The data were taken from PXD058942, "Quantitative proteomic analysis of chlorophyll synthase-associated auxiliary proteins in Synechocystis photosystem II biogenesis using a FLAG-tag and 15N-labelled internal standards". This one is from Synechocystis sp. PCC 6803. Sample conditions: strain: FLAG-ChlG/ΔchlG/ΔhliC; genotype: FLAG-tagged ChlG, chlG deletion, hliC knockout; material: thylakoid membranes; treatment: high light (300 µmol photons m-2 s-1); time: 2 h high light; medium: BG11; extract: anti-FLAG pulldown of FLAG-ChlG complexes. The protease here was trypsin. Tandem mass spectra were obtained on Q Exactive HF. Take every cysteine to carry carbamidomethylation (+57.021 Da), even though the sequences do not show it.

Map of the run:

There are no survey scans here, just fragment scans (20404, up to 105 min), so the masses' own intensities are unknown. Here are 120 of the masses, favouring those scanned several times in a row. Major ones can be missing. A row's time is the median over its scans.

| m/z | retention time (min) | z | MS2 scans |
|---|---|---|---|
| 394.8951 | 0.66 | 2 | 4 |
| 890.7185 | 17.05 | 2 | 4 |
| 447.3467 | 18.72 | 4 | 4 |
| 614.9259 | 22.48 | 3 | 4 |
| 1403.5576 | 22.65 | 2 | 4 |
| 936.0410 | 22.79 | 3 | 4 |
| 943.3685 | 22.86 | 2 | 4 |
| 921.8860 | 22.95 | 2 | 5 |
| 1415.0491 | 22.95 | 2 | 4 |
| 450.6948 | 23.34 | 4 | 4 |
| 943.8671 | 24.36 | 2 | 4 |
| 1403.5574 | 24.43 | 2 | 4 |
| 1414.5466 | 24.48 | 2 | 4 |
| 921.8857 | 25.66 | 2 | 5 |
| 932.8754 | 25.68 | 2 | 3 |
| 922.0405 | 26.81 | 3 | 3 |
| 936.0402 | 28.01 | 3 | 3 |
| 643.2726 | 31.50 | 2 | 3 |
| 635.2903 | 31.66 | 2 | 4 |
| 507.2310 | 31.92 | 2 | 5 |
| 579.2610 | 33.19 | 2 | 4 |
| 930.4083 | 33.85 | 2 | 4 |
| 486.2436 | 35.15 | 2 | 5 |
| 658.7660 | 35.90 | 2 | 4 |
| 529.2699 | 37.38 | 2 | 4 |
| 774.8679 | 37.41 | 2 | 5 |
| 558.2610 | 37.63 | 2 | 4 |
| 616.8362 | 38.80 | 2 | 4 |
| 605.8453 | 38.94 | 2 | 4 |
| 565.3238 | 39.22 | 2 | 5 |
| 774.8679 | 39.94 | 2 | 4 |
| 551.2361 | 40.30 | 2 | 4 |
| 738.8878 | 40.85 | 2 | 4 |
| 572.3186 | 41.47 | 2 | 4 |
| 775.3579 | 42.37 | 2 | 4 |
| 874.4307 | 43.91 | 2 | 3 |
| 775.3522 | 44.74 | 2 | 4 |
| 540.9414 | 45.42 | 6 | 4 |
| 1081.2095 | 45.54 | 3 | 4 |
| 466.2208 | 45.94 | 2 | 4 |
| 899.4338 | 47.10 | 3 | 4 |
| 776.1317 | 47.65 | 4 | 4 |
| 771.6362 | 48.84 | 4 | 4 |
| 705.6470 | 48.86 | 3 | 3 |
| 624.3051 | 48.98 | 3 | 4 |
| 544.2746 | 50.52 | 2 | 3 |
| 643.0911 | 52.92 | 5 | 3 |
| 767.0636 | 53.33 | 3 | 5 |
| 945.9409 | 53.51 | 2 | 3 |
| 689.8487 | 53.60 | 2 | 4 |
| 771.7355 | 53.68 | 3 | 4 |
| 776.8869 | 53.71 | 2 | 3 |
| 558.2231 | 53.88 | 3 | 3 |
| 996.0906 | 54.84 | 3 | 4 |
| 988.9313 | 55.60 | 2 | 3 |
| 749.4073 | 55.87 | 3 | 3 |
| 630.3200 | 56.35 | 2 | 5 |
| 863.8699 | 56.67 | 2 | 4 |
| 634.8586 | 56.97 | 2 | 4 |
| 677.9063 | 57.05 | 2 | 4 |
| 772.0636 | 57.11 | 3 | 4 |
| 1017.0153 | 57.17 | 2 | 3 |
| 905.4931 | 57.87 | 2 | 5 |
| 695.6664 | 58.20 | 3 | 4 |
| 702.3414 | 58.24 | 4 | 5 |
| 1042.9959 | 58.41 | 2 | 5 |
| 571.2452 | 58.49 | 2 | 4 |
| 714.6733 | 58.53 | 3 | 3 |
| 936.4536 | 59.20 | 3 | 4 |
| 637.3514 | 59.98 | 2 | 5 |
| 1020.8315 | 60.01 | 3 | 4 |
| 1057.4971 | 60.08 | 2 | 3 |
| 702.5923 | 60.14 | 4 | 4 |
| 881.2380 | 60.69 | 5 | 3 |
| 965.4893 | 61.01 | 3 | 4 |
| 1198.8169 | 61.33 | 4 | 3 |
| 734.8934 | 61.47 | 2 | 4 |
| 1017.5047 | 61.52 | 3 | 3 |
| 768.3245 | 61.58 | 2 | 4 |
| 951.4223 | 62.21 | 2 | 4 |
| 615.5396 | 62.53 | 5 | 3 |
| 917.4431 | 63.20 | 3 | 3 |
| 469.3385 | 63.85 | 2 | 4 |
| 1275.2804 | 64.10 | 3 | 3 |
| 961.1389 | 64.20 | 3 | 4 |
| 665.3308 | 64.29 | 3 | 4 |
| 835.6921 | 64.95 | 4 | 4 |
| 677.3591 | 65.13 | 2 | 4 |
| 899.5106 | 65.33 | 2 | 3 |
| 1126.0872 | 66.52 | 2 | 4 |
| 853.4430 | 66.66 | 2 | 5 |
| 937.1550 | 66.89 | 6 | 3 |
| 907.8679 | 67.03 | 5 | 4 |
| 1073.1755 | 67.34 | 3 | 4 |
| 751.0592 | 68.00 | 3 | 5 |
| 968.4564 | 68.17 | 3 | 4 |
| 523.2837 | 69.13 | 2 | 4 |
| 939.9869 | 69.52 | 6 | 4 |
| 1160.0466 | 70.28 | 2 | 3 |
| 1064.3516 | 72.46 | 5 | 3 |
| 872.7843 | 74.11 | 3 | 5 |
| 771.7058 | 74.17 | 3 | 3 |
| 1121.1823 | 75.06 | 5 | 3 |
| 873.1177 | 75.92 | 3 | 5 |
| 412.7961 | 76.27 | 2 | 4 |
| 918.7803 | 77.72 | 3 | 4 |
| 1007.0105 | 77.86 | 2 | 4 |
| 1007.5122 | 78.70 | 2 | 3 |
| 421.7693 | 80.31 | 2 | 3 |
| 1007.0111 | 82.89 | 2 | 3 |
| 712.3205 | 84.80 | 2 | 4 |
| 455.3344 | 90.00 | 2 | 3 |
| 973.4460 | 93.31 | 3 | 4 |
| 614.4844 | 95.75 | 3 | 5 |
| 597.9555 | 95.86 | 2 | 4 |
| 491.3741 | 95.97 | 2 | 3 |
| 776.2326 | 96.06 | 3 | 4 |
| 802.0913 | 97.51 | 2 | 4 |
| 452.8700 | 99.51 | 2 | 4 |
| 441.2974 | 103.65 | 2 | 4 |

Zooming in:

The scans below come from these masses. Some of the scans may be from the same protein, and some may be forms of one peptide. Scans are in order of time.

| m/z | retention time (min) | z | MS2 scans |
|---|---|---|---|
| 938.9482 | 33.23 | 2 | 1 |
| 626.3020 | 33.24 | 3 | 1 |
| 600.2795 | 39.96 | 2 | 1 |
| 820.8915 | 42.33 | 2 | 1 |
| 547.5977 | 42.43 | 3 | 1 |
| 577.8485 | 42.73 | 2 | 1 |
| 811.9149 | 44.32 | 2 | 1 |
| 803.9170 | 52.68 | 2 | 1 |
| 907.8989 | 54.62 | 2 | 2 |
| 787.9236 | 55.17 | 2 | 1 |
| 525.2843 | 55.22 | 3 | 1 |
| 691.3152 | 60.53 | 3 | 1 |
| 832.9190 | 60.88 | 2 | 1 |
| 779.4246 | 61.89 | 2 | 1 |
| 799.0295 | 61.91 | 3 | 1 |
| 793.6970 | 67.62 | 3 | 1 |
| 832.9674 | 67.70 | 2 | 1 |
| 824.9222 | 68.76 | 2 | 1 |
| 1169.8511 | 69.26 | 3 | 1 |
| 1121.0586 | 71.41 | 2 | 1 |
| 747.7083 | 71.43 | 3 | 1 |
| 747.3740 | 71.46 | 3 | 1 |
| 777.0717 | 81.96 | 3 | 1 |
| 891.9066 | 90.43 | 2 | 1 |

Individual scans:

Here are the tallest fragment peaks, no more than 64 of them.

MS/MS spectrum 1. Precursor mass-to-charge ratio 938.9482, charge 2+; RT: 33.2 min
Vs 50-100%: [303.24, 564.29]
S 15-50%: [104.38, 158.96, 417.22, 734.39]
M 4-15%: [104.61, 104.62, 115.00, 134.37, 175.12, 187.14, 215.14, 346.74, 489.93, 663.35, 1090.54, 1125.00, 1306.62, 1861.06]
Assigned peaks: 175.12: y1 +R, 417.22: y3 +QN, 564.29: y4 +F, 663.35: y5 +V, 734.39: y6 +A, 1090.54: y9 +NNQ, 1306.62: y11 +TD, 215.14: b2 +TL, 187.14: a2
Peptide: TLNNQTDNNQAVFQNR 99%
Source protein: Slr1841 protein (slr1841, P73409)

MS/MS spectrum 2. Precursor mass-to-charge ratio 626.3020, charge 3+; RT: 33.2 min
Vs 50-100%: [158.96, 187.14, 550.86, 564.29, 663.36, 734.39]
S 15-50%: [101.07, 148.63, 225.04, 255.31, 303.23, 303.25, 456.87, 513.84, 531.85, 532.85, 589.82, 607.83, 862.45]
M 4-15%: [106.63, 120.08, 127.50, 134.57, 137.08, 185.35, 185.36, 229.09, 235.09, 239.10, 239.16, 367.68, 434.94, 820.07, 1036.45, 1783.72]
Same neutral mass as scan 1, at another charge and at about the same time. Shared peaks include that scan's y4, y5 and y6.
Assigned peaks: 564.29: y4, 663.36: y5 +V, 734.39: y6 +A, 862.45: y7 +Q, 187.14: a2, 101.07: Q immonium, 120.08: F immonium
Peptide: TLNNQTDNNQAVFQNR 90%
Source protein: Slr1841 protein (slr1841, P73409)

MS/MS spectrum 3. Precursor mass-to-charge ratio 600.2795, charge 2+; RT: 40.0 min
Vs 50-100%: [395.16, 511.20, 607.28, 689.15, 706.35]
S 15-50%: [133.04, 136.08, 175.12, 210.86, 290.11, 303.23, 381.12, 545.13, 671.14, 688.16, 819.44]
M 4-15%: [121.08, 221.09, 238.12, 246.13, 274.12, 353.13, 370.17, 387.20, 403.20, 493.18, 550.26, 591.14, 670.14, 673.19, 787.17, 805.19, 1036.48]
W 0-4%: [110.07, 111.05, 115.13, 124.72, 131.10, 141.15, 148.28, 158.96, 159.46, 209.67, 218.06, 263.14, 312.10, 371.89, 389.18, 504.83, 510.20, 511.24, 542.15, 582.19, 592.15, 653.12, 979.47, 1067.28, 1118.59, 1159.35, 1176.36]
Assigned peaks: 175.12: y1 +R, 387.20: y3 +PD, 550.26: y4 +Y, 607.28: y5 +G, 706.35: y6 +V, 819.44: y7 +I, 979.47: y8 +C, 1036.48: y9 +G, 221.09: b2 +YG, 381.12: b3 +C, 370.17: y3-17, 353.13: a3, 133.04: C(cam) immonium, 136.08: Y immonium
Peptide: YGCIVGYPDR 99%
Source protein: Slr1841 protein (slr1841, P73409)

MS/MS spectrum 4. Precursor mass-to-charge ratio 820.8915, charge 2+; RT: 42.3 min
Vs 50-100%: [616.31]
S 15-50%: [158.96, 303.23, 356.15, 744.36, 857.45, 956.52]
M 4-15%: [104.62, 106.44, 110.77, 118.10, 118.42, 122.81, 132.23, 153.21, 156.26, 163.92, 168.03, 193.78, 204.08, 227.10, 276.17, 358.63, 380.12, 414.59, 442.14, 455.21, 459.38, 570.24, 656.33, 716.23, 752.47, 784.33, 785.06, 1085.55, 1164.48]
Assigned peaks: 276.17: y2 +TR, 616.31: y5 +PNE, 744.36: y6 +Q, 857.45: y7 +L, 956.52: y8 +V, 1085.55: y9 +E, 656.33: y11^2 +PE, 784.33: b7, 227.10: internal-PE, 356.15: internal-PEE, 455.21: internal-PEEV
Peptide: VDDPEEVLQPNETR 99%
Source protein: Small ribosomal subunit protein bS1A (rps1A, P73530)

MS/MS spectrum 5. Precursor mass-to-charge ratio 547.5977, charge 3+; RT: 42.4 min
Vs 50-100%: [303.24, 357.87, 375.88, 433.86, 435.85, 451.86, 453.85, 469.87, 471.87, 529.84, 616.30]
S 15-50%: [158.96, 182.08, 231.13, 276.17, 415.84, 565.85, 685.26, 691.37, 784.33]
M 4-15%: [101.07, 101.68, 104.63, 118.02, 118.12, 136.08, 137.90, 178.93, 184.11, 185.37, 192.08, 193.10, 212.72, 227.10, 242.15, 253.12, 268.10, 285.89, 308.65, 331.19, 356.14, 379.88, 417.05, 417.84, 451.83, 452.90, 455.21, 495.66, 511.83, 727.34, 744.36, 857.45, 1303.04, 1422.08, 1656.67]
Same neutral mass as scan 4, at another charge and at about the same time. Recurring here: that scan's b7, y2, y5, y6 and y7.
Assigned peaks: 276.17: y2 +TR, 616.30: y5 +PNE, 308.65: y5^2, 744.36: y6 +Q, 857.45: y7 +L, 685.26: b6, 784.33: b7 +V, 727.34: y6-17, 101.07: Q immonium
Peptide: VDDPEEVLQPNETR 90%
Source protein: Small ribosomal subunit protein bS1A (rps1A, P73530)

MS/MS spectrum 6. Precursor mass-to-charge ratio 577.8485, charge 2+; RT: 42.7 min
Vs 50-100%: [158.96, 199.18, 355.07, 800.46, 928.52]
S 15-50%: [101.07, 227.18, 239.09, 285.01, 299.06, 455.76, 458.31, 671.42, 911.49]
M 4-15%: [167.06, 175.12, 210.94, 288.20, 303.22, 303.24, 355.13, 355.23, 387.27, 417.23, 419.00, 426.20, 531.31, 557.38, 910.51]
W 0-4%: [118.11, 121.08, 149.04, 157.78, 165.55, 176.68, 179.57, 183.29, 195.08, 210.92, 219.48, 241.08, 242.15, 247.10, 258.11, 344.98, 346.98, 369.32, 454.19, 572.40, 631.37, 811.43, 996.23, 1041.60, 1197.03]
Assigned peaks: 175.12: y1 +R, 288.20: y2 +L, 387.27: y3 +V, 458.31: y4 +A, 557.38: y5 +V, 671.42: y6 +N, 800.46: y7 +E, 928.52: y8 +Q, 1041.60: y9 +I, 227.18: b2 +LI, 355.23: b3 +Q, 910.51: y8-18, 911.49: y8-17, 455.76: y8-18^2, 199.18: a2, 242.15: internal-IQ, 258.11: internal-QE, 101.07: Q immonium
Peptide: LIQENVAVLR 90%; LIQENVAVIR 10%
Source protein: Slr1841 protein (slr1841, P73409)

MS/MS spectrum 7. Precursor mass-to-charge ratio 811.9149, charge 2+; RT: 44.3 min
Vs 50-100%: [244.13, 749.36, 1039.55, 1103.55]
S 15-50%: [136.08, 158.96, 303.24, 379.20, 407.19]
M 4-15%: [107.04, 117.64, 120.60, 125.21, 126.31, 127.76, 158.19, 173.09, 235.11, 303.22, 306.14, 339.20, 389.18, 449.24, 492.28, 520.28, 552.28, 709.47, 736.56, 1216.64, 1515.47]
Assigned peaks: 1103.55: y9, 552.28: y9^2, 1216.64: y10 +I, 173.09: b2 +TA, 244.13: b3 +A, 407.19: b4 +Y, 520.28: b5 +I, 1039.55: y9-64, 389.18: b4-18, 379.20: a4, 492.28: a5, 235.11: internal-AY, 306.14: internal-AAY, 339.20: internal-PIQ, 136.08: Y immonium
Peptide: TAAYIPIQEM(ox)SINR 85%
Source protein: Small ribosomal subunit protein bS1A (rps1A, P73530)

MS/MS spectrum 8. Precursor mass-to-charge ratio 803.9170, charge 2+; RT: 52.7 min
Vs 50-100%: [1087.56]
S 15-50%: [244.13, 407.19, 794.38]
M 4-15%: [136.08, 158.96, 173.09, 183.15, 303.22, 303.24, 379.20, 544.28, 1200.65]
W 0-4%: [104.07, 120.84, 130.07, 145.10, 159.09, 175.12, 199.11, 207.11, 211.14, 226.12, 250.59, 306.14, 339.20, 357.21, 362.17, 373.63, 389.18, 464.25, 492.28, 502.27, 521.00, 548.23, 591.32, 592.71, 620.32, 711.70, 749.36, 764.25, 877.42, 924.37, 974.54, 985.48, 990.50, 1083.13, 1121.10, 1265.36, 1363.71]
Relative to scan 7, this peptide measures about 16.00 Da lighter. The peaks in common include scan 7's b2, b3 and b4. Shifted by that mass, divided by the ion's charge: scan 7's y9 to 1087.56, y9^2 to 544.28, y10 to 1200.65.
Assigned peaks: 175.12: y1 +R, 620.32: y5, 749.36: y6 +E, 877.42: y7 +Q, 990.50: y8 +I, 1087.56: y9 +P, 544.28: y9^2, 1200.65: y10 +I, 1363.71: y11 +Y, 173.09: b2 +TA, 244.13: b3 +A, 407.19: b4 +Y, 226.12: b3-18, 389.18: b4-18, 502.27: b5-18, 145.10: a2, 379.20: a4, 183.15: internal-IP-28, 211.14: internal-IP, 306.14: internal-AAY, 339.20: internal-PIQ, 136.08: Y immonium
Peptide: TAAYIPIQEMSINR 99%
Source protein: Small ribosomal subunit protein bS1A (rps1A, P73530)

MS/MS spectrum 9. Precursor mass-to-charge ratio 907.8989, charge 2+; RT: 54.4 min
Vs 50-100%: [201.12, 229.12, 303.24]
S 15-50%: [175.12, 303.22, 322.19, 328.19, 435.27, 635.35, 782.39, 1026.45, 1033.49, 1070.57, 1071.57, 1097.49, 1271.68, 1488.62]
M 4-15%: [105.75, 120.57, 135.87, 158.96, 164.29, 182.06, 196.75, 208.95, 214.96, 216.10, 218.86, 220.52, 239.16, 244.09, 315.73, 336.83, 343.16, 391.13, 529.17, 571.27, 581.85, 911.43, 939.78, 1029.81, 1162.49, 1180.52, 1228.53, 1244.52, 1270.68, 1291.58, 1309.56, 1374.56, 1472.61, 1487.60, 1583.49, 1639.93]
Assigned peaks: 175.12: y1 +R, 322.19: y2 +F, 435.27: y3 +I, 635.35: y5 +AE, 782.39: y6 +M(ox), 911.43: y7 +E, 1026.45: y8 +D, 1097.49: y9 +A, 1244.52: y10 +M(ox), 1487.60: y12 +NE, 229.12: b2 +DL, 328.19: b3 +V, 571.27: b5 +NE, 1033.49: y9-64, 1180.52: y10-64, 201.12: a2, 216.10: internal-NE-28, 244.09: internal-NE, 343.16: internal-VNE, 391.13: internal-NEM(ox), 1488.62: y12 13C
Peptide: DLVNEM(ox)ADEM(ox)AEIFR 99%
Source protein: Small ribosomal subunit protein bS1A (rps1A, P73530)

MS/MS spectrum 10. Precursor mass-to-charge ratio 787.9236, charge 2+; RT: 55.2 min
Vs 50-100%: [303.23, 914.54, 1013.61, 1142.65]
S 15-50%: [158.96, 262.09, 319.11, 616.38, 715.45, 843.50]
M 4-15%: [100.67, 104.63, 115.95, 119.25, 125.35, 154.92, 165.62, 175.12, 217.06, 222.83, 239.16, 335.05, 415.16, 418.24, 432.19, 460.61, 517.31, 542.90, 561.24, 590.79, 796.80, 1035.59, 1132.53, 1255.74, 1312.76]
Assigned peaks: 175.12: y1 +R, 418.24: y4 +GSV, 517.31: y5 +V, 616.38: y6 +V, 715.45: y7 +V, 843.50: y8 +Q, 914.54: y9 +A, 1013.61: y10 +V, 1142.65: y11 +E, 1255.74: y12 +L, 1312.76: y13 +G, 262.09: b2 +M(ox)N, 319.11: b3 +G, 432.19: b4 +L, 561.24: b5 +E, 415.16: b4-17
Peptide: M(ox)NGLEVAQVVVGSVR selected as M+1 99%
Source protein: Small ribosomal subunit protein bS1A (rps1A, P73530)

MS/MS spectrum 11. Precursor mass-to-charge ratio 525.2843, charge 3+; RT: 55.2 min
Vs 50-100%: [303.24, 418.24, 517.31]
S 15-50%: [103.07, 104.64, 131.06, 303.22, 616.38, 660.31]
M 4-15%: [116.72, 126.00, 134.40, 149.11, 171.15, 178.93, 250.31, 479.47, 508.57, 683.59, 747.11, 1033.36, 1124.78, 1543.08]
Assigned peaks: 418.24: y4, 517.31: y5 +V, 616.38: y6 +V, 660.31: b6
Peptide: M(ox)NGLEVAQVVVGSVR 90%
Source protein: Small ribosomal subunit protein bS1A (rps1A, P73530)

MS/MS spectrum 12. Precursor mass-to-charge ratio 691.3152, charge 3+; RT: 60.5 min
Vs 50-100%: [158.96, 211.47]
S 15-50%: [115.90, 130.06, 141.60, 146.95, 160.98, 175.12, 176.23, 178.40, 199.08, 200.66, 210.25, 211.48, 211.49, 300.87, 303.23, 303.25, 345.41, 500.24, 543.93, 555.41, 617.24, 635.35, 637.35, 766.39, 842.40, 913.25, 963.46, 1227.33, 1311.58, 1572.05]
Assigned peaks: 175.12: y1 +R, 635.35: y5, 766.39: y6 +M, 500.24: b4, 842.40: b7 +VNE
Peptide: DRDLVNEM(ox)ADEMAEIFR selected as M+2 85%; DRDLVNEMADEM(ox)AEIFR selected as M+2 5%
Source protein: Small ribosomal subunit protein bS1A (rps1A, P73530)

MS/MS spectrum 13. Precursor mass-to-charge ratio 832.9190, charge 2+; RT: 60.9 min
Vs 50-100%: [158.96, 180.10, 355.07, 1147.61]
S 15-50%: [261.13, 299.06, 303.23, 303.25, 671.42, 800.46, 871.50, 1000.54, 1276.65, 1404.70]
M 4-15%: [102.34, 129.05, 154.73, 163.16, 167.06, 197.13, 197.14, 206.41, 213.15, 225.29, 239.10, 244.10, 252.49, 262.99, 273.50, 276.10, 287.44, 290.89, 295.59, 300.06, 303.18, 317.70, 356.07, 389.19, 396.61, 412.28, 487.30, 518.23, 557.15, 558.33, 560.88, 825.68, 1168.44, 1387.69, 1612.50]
Assigned peaks: 303.18: y3 +GAR, 487.30: y5 +AL, 558.33: y6 +A, 671.42: y7 +L, 800.46: y8 +E, 871.50: y9 +A, 1000.54: y10 +E, 1147.61: y11 +F, 1276.65: y12 +E, 1404.70: y13 +Q, 261.13: b2 +LM(ox), 389.19: b3 +Q, 518.23: b4 +E, 1387.69: y13-17, 197.13: b2-64
Peptide: LM(ox)QEFEAELAALGAR 99%
Source protein: Slr1841 protein (slr1841, P73409)

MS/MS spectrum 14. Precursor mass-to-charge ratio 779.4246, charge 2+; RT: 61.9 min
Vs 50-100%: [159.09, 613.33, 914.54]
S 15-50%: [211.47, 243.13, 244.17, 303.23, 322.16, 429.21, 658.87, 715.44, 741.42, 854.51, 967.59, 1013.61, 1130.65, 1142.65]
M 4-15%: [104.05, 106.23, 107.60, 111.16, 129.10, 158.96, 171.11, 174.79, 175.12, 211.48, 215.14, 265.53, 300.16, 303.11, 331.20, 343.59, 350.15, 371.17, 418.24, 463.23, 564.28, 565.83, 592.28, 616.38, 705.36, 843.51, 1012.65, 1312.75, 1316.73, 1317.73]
Assigned peaks: 175.12: y1 +R, 418.24: y4 +GSV, 616.38: y6 +VV, 715.44: y7 +V, 843.51: y8 +Q, 914.54: y9 +A, 1013.61: y10 +V, 1142.65: y11 +E, 1312.75: y13 +GL, 303.11: b3 +MNG, 300.16: internal-GLE, 104.05: M immonium
Peptide: MNGLEVAQVVVGSVR 99%
Source protein: Small ribosomal subunit protein bS1A (rps1A, P73530)

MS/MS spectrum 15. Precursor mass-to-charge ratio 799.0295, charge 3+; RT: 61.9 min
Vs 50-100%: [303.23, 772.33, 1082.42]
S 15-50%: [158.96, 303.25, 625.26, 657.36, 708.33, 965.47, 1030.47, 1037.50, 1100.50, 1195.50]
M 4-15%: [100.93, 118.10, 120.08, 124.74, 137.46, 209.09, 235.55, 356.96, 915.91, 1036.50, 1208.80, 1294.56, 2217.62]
Assigned peaks: 625.26: y5, 772.33: y6 +F, 1100.50: y10, 1082.42: b9, 1195.50: b10 +I, 1294.56: b11 +V, 708.33: y6-64, 1036.50: y10-64, 120.08: F immonium, 1037.50: y10-64 13C
Peptide: YDYHFSPGDIVAGTVFSM(ox)ESR selected as M+1 90%
Source protein: Small ribosomal subunit protein bS1A (rps1A, P73530)

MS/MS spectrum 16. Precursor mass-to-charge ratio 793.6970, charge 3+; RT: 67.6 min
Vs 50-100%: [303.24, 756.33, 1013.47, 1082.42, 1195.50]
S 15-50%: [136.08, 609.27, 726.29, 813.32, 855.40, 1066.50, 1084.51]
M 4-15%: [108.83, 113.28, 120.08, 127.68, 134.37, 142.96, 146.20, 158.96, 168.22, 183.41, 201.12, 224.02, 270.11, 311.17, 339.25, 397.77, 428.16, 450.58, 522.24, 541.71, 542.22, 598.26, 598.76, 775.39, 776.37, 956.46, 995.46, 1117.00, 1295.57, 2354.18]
Assigned peaks: 522.24: y4, 609.27: y5 +S, 756.33: y6 +F, 855.40: y7 +V, 956.46: y8 +T, 1013.47: y9 +G, 1084.51: y10 +A, 726.29: b5, 813.32: b6 +S, 1082.42: b9 +PGD, 541.71: b9^2, 1195.50: b10 +I, 598.26: b10^2, 995.46: y9-18, 1066.50: y10-18, 201.12: internal-TV, 270.11: internal-PGD, 120.08: F immonium, 136.08: Y immonium, 542.22: b9^2 13C, 598.76: b10^2 13C
Peptide: YDYHFSPGDIVAGTVFSMESR selected as M+1 99%
Source protein: Small ribosomal subunit protein bS1A (rps1A, P73530)

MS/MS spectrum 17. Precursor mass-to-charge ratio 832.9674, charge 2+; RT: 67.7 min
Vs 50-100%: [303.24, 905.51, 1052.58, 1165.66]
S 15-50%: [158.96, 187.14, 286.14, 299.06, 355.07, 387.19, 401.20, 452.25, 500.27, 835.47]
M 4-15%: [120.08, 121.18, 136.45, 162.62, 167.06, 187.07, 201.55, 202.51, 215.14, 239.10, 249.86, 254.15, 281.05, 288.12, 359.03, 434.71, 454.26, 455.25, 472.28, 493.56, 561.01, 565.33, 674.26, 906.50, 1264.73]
Assigned peaks: 452.25: y4, 565.33: y5 +I, 905.51: y9, 1052.58: y10 +F, 1165.66: y11 +I, 1264.73: y12 +V, 215.14: b2 +LT, 401.20: b4 +GE, 500.27: b5 +V, 254.15: b3-18, 187.14: a2, 472.28: a5, 187.07: internal-GE, 286.14: internal-GEV, 288.12: internal-TGE, 387.19: internal-TGEV, 120.08: F immonium
Peptide: LTGEVIFAPTAIFGTK 90%
Source protein: Slr1841 protein (slr1841, P73409)

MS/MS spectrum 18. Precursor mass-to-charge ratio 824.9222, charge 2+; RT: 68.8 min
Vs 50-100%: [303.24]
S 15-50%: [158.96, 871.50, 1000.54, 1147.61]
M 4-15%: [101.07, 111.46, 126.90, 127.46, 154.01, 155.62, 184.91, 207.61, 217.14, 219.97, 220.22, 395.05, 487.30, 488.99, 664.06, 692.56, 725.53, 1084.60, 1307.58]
Compared with scan 13, the neutral mass is about 15.99 Da lighter. Recurring here: scan 13's y5, y9, y10 and y11.
Assigned peaks: 487.30: y5, 871.50: y9, 1000.54: y10 +E, 1147.61: y11 +F, 217.14: a2, 101.07: Q immonium
Peptide: LMQEFEAELAALGAR 90%
Source protein: Slr1841 protein (slr1841, P73409)

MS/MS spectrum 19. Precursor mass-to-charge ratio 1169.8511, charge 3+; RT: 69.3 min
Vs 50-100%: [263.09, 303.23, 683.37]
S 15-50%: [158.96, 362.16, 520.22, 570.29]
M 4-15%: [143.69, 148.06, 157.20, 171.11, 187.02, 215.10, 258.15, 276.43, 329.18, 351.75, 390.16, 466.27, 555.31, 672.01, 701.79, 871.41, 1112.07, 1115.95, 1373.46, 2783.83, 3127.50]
Assigned peaks: 148.06: y1 +E, 263.09: y2 +D, 362.16: y3 +V, 520.22: y5 +SA, 570.29: b6, 683.37: b7 +I, 171.11: internal-GI, 215.10: internal-VD, 258.15: internal-AVS, 329.18: internal-AVSA, 390.16: internal-PYE
Peptide: LAEAQGIPYEPPTSVDDTDDEEDESLAVSAVDE selected as M+1 60%
Source protein: Small ribosomal subunit protein bS1A (rps1A, P73530), if the peptide is right

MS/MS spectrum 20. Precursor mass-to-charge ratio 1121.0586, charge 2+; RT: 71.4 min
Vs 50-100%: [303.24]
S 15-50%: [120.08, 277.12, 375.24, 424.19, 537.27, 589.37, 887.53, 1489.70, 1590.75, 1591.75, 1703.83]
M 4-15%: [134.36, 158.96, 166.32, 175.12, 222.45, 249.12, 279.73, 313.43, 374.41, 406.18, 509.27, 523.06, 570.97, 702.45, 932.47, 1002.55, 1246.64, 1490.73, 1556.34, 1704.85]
Assigned peaks: 175.12: y1 +R, 375.24: y3 +SI, 589.37: y5 +TL, 702.45: y6 +L, 887.53: y8 +GQ, 1002.55: y9 +D, 1489.70: y13, 1590.75: y14 +T, 1703.83: y15 +L, 277.12: b2 +EF, 424.19: b3 +F, 537.27: b4 +I, 406.18: b3-18, 249.12: a2, 509.27: a4, 120.08: F immonium, 1591.75: y14 13C
Peptide: EFFILTDENEDGQLTLSIR selected as M+1 99%
Source protein: Small ribosomal subunit protein bS1A (rps1A, P73530)

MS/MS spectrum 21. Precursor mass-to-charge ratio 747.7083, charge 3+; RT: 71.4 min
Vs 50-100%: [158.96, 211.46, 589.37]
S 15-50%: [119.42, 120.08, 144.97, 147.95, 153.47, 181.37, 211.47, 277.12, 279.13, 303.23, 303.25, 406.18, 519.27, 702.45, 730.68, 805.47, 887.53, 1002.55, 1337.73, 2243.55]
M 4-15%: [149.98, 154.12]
Assigned peaks: 589.37: y5, 702.45: y6 +L, 887.53: y8 +GQ, 1002.55: y9 +D, 277.12: b2 +EF, 406.18: b3-18, 120.08: F immonium
Peptide: EFFILTDENEDGQLTLSIR selected as M+1 90%
Source protein: Small ribosomal subunit protein bS1A (rps1A, P73530)

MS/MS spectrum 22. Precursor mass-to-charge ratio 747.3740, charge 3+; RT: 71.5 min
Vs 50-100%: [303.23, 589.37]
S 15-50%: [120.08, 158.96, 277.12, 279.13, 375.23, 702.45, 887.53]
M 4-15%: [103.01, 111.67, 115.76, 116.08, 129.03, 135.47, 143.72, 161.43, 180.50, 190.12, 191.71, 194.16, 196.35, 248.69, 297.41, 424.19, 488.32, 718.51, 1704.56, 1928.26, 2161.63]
Assigned peaks: 375.23: y3 +SIR, 488.32: y4 +L, 589.37: y5 +T, 702.45: y6 +L, 887.53: y8 +GQ, 277.12: b2 +EF, 424.19: b3 +F, 120.08: F immonium
Peptide: EFFILTDENEDGQLTLSIR 90%
Source protein: Small ribosomal subunit protein bS1A (rps1A, P73530)

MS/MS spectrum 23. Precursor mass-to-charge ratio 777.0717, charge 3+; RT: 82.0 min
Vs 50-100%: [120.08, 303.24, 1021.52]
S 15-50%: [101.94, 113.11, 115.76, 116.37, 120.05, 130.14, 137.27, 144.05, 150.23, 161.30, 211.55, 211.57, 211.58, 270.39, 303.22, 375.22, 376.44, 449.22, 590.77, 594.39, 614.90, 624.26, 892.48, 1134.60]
Assigned peaks: 375.22: y3 +LDK, 892.48: y8, 1021.52: y9 +E, 1134.60: y10 +L, 120.08: F immonium
Peptide: VSQTSTATIGFTLEDFAALLDK selected as M+1 60%
Source protein: Small ribosomal subunit protein bS1A (rps1A, P73530), if the peptide is right

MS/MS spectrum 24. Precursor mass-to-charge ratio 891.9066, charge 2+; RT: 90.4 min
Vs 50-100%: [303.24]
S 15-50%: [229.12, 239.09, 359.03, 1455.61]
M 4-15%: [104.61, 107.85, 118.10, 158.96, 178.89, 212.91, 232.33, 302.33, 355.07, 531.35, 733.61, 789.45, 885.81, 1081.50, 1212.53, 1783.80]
Compared with scan 9, this peptide measures about 31.98 Da lighter. Shared peaks include that scan's b2. Moved by the same mass: that scan's y10 to 1212.53, y12 to 1455.61.
Assigned peaks: 1081.50: y9, 1212.53: y10 +M, 1455.61: y12 +NE, 229.12: b2 +DL
Peptide: DLVNEMADEMAEIFR 90%
Source protein: Small ribosomal subunit protein bS1A (rps1A, P73530)

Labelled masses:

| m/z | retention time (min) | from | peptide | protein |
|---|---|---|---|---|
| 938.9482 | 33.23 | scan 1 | TLNNQTDNNQAVFQNR | Slr1841 protein (P73409) |
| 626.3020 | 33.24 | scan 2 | TLNNQTDNNQAVFQNR | Slr1841 protein (P73409) |
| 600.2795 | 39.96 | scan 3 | YGCIVGYPDR | Slr1841 protein (P73409) |
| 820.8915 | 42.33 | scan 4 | VDDPEEVLQPNETR | rps1A |
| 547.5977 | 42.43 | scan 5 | VDDPEEVLQPNETR | rps1A |
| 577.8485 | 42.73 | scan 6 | LIQENVAVLR | Slr1841 protein (P73409) |
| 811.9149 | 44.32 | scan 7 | TAAYIPIQEM(ox)SINR | rps1A |
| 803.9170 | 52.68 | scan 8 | TAAYIPIQEMSINR | rps1A |
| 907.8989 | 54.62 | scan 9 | DLVNEM(ox)ADEM(ox)AEIFR | rps1A |
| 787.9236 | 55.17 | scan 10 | M(ox)NGLEVAQVVVGSVR selected as M+1 | rps1A |
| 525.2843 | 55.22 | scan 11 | M(ox)NGLEVAQVVVGSVR | rps1A |
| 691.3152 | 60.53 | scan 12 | DRDLVNEM(ox)ADEMAEIFR selected as M+2 (site uncertain) | rps1A |
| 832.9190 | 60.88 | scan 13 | LM(ox)QEFEAELAALGAR | Slr1841 protein (P73409) |
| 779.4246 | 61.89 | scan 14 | MNGLEVAQVVVGSVR | rps1A |
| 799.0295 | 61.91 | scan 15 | YDYHFSPGDIVAGTVFSM(ox)ESR selected as M+1 | rps1A |
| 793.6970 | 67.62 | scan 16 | YDYHFSPGDIVAGTVFSMESR selected as M+1 | rps1A |
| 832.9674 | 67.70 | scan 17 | LTGEVIFAPTAIFGTK | Slr1841 protein (P73409) |
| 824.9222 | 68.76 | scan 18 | LMQEFEAELAALGAR | Slr1841 protein (P73409) |
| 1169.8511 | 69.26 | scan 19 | LAEAQGIPYEPPTSVDDTDDEEDESLAVSAVDE selected as M+1 (uncertain) | rps1A, if the peptide is right |
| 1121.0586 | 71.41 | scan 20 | EFFILTDENEDGQLTLSIR selected as M+1 | rps1A |
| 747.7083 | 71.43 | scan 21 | EFFILTDENEDGQLTLSIR selected as M+1 | rps1A |
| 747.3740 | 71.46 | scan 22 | EFFILTDENEDGQLTLSIR | rps1A |
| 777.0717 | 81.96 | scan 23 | VSQTSTATIGFTLEDFAALLDK selected as M+1 (uncertain) | rps1A, if the peptide is right |
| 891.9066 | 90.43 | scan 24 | DLVNEMADEMAEIFR | rps1A |

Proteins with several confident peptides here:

- Scans 1, 2, 3, 6, 13, 17 and 18: 5 peptides of Slr1841 protein (slr1841, P73409). These scans cover residues 82-91, 118-127, 136-150, 172-187 and 189-204 of its 630 residues.
- Scans 4, 5, 7, 8, 9, 10, 11, 12, 14, 15, 16, 20, 21, 22 and 24: 7 peptides of Small ribosomal subunit protein bS1A (rps1A, P73530). These scans cover residues 24-44, 54-100, 190-204 and 276-292 of its 328 residues. Scans 19 and 23 may belong here too.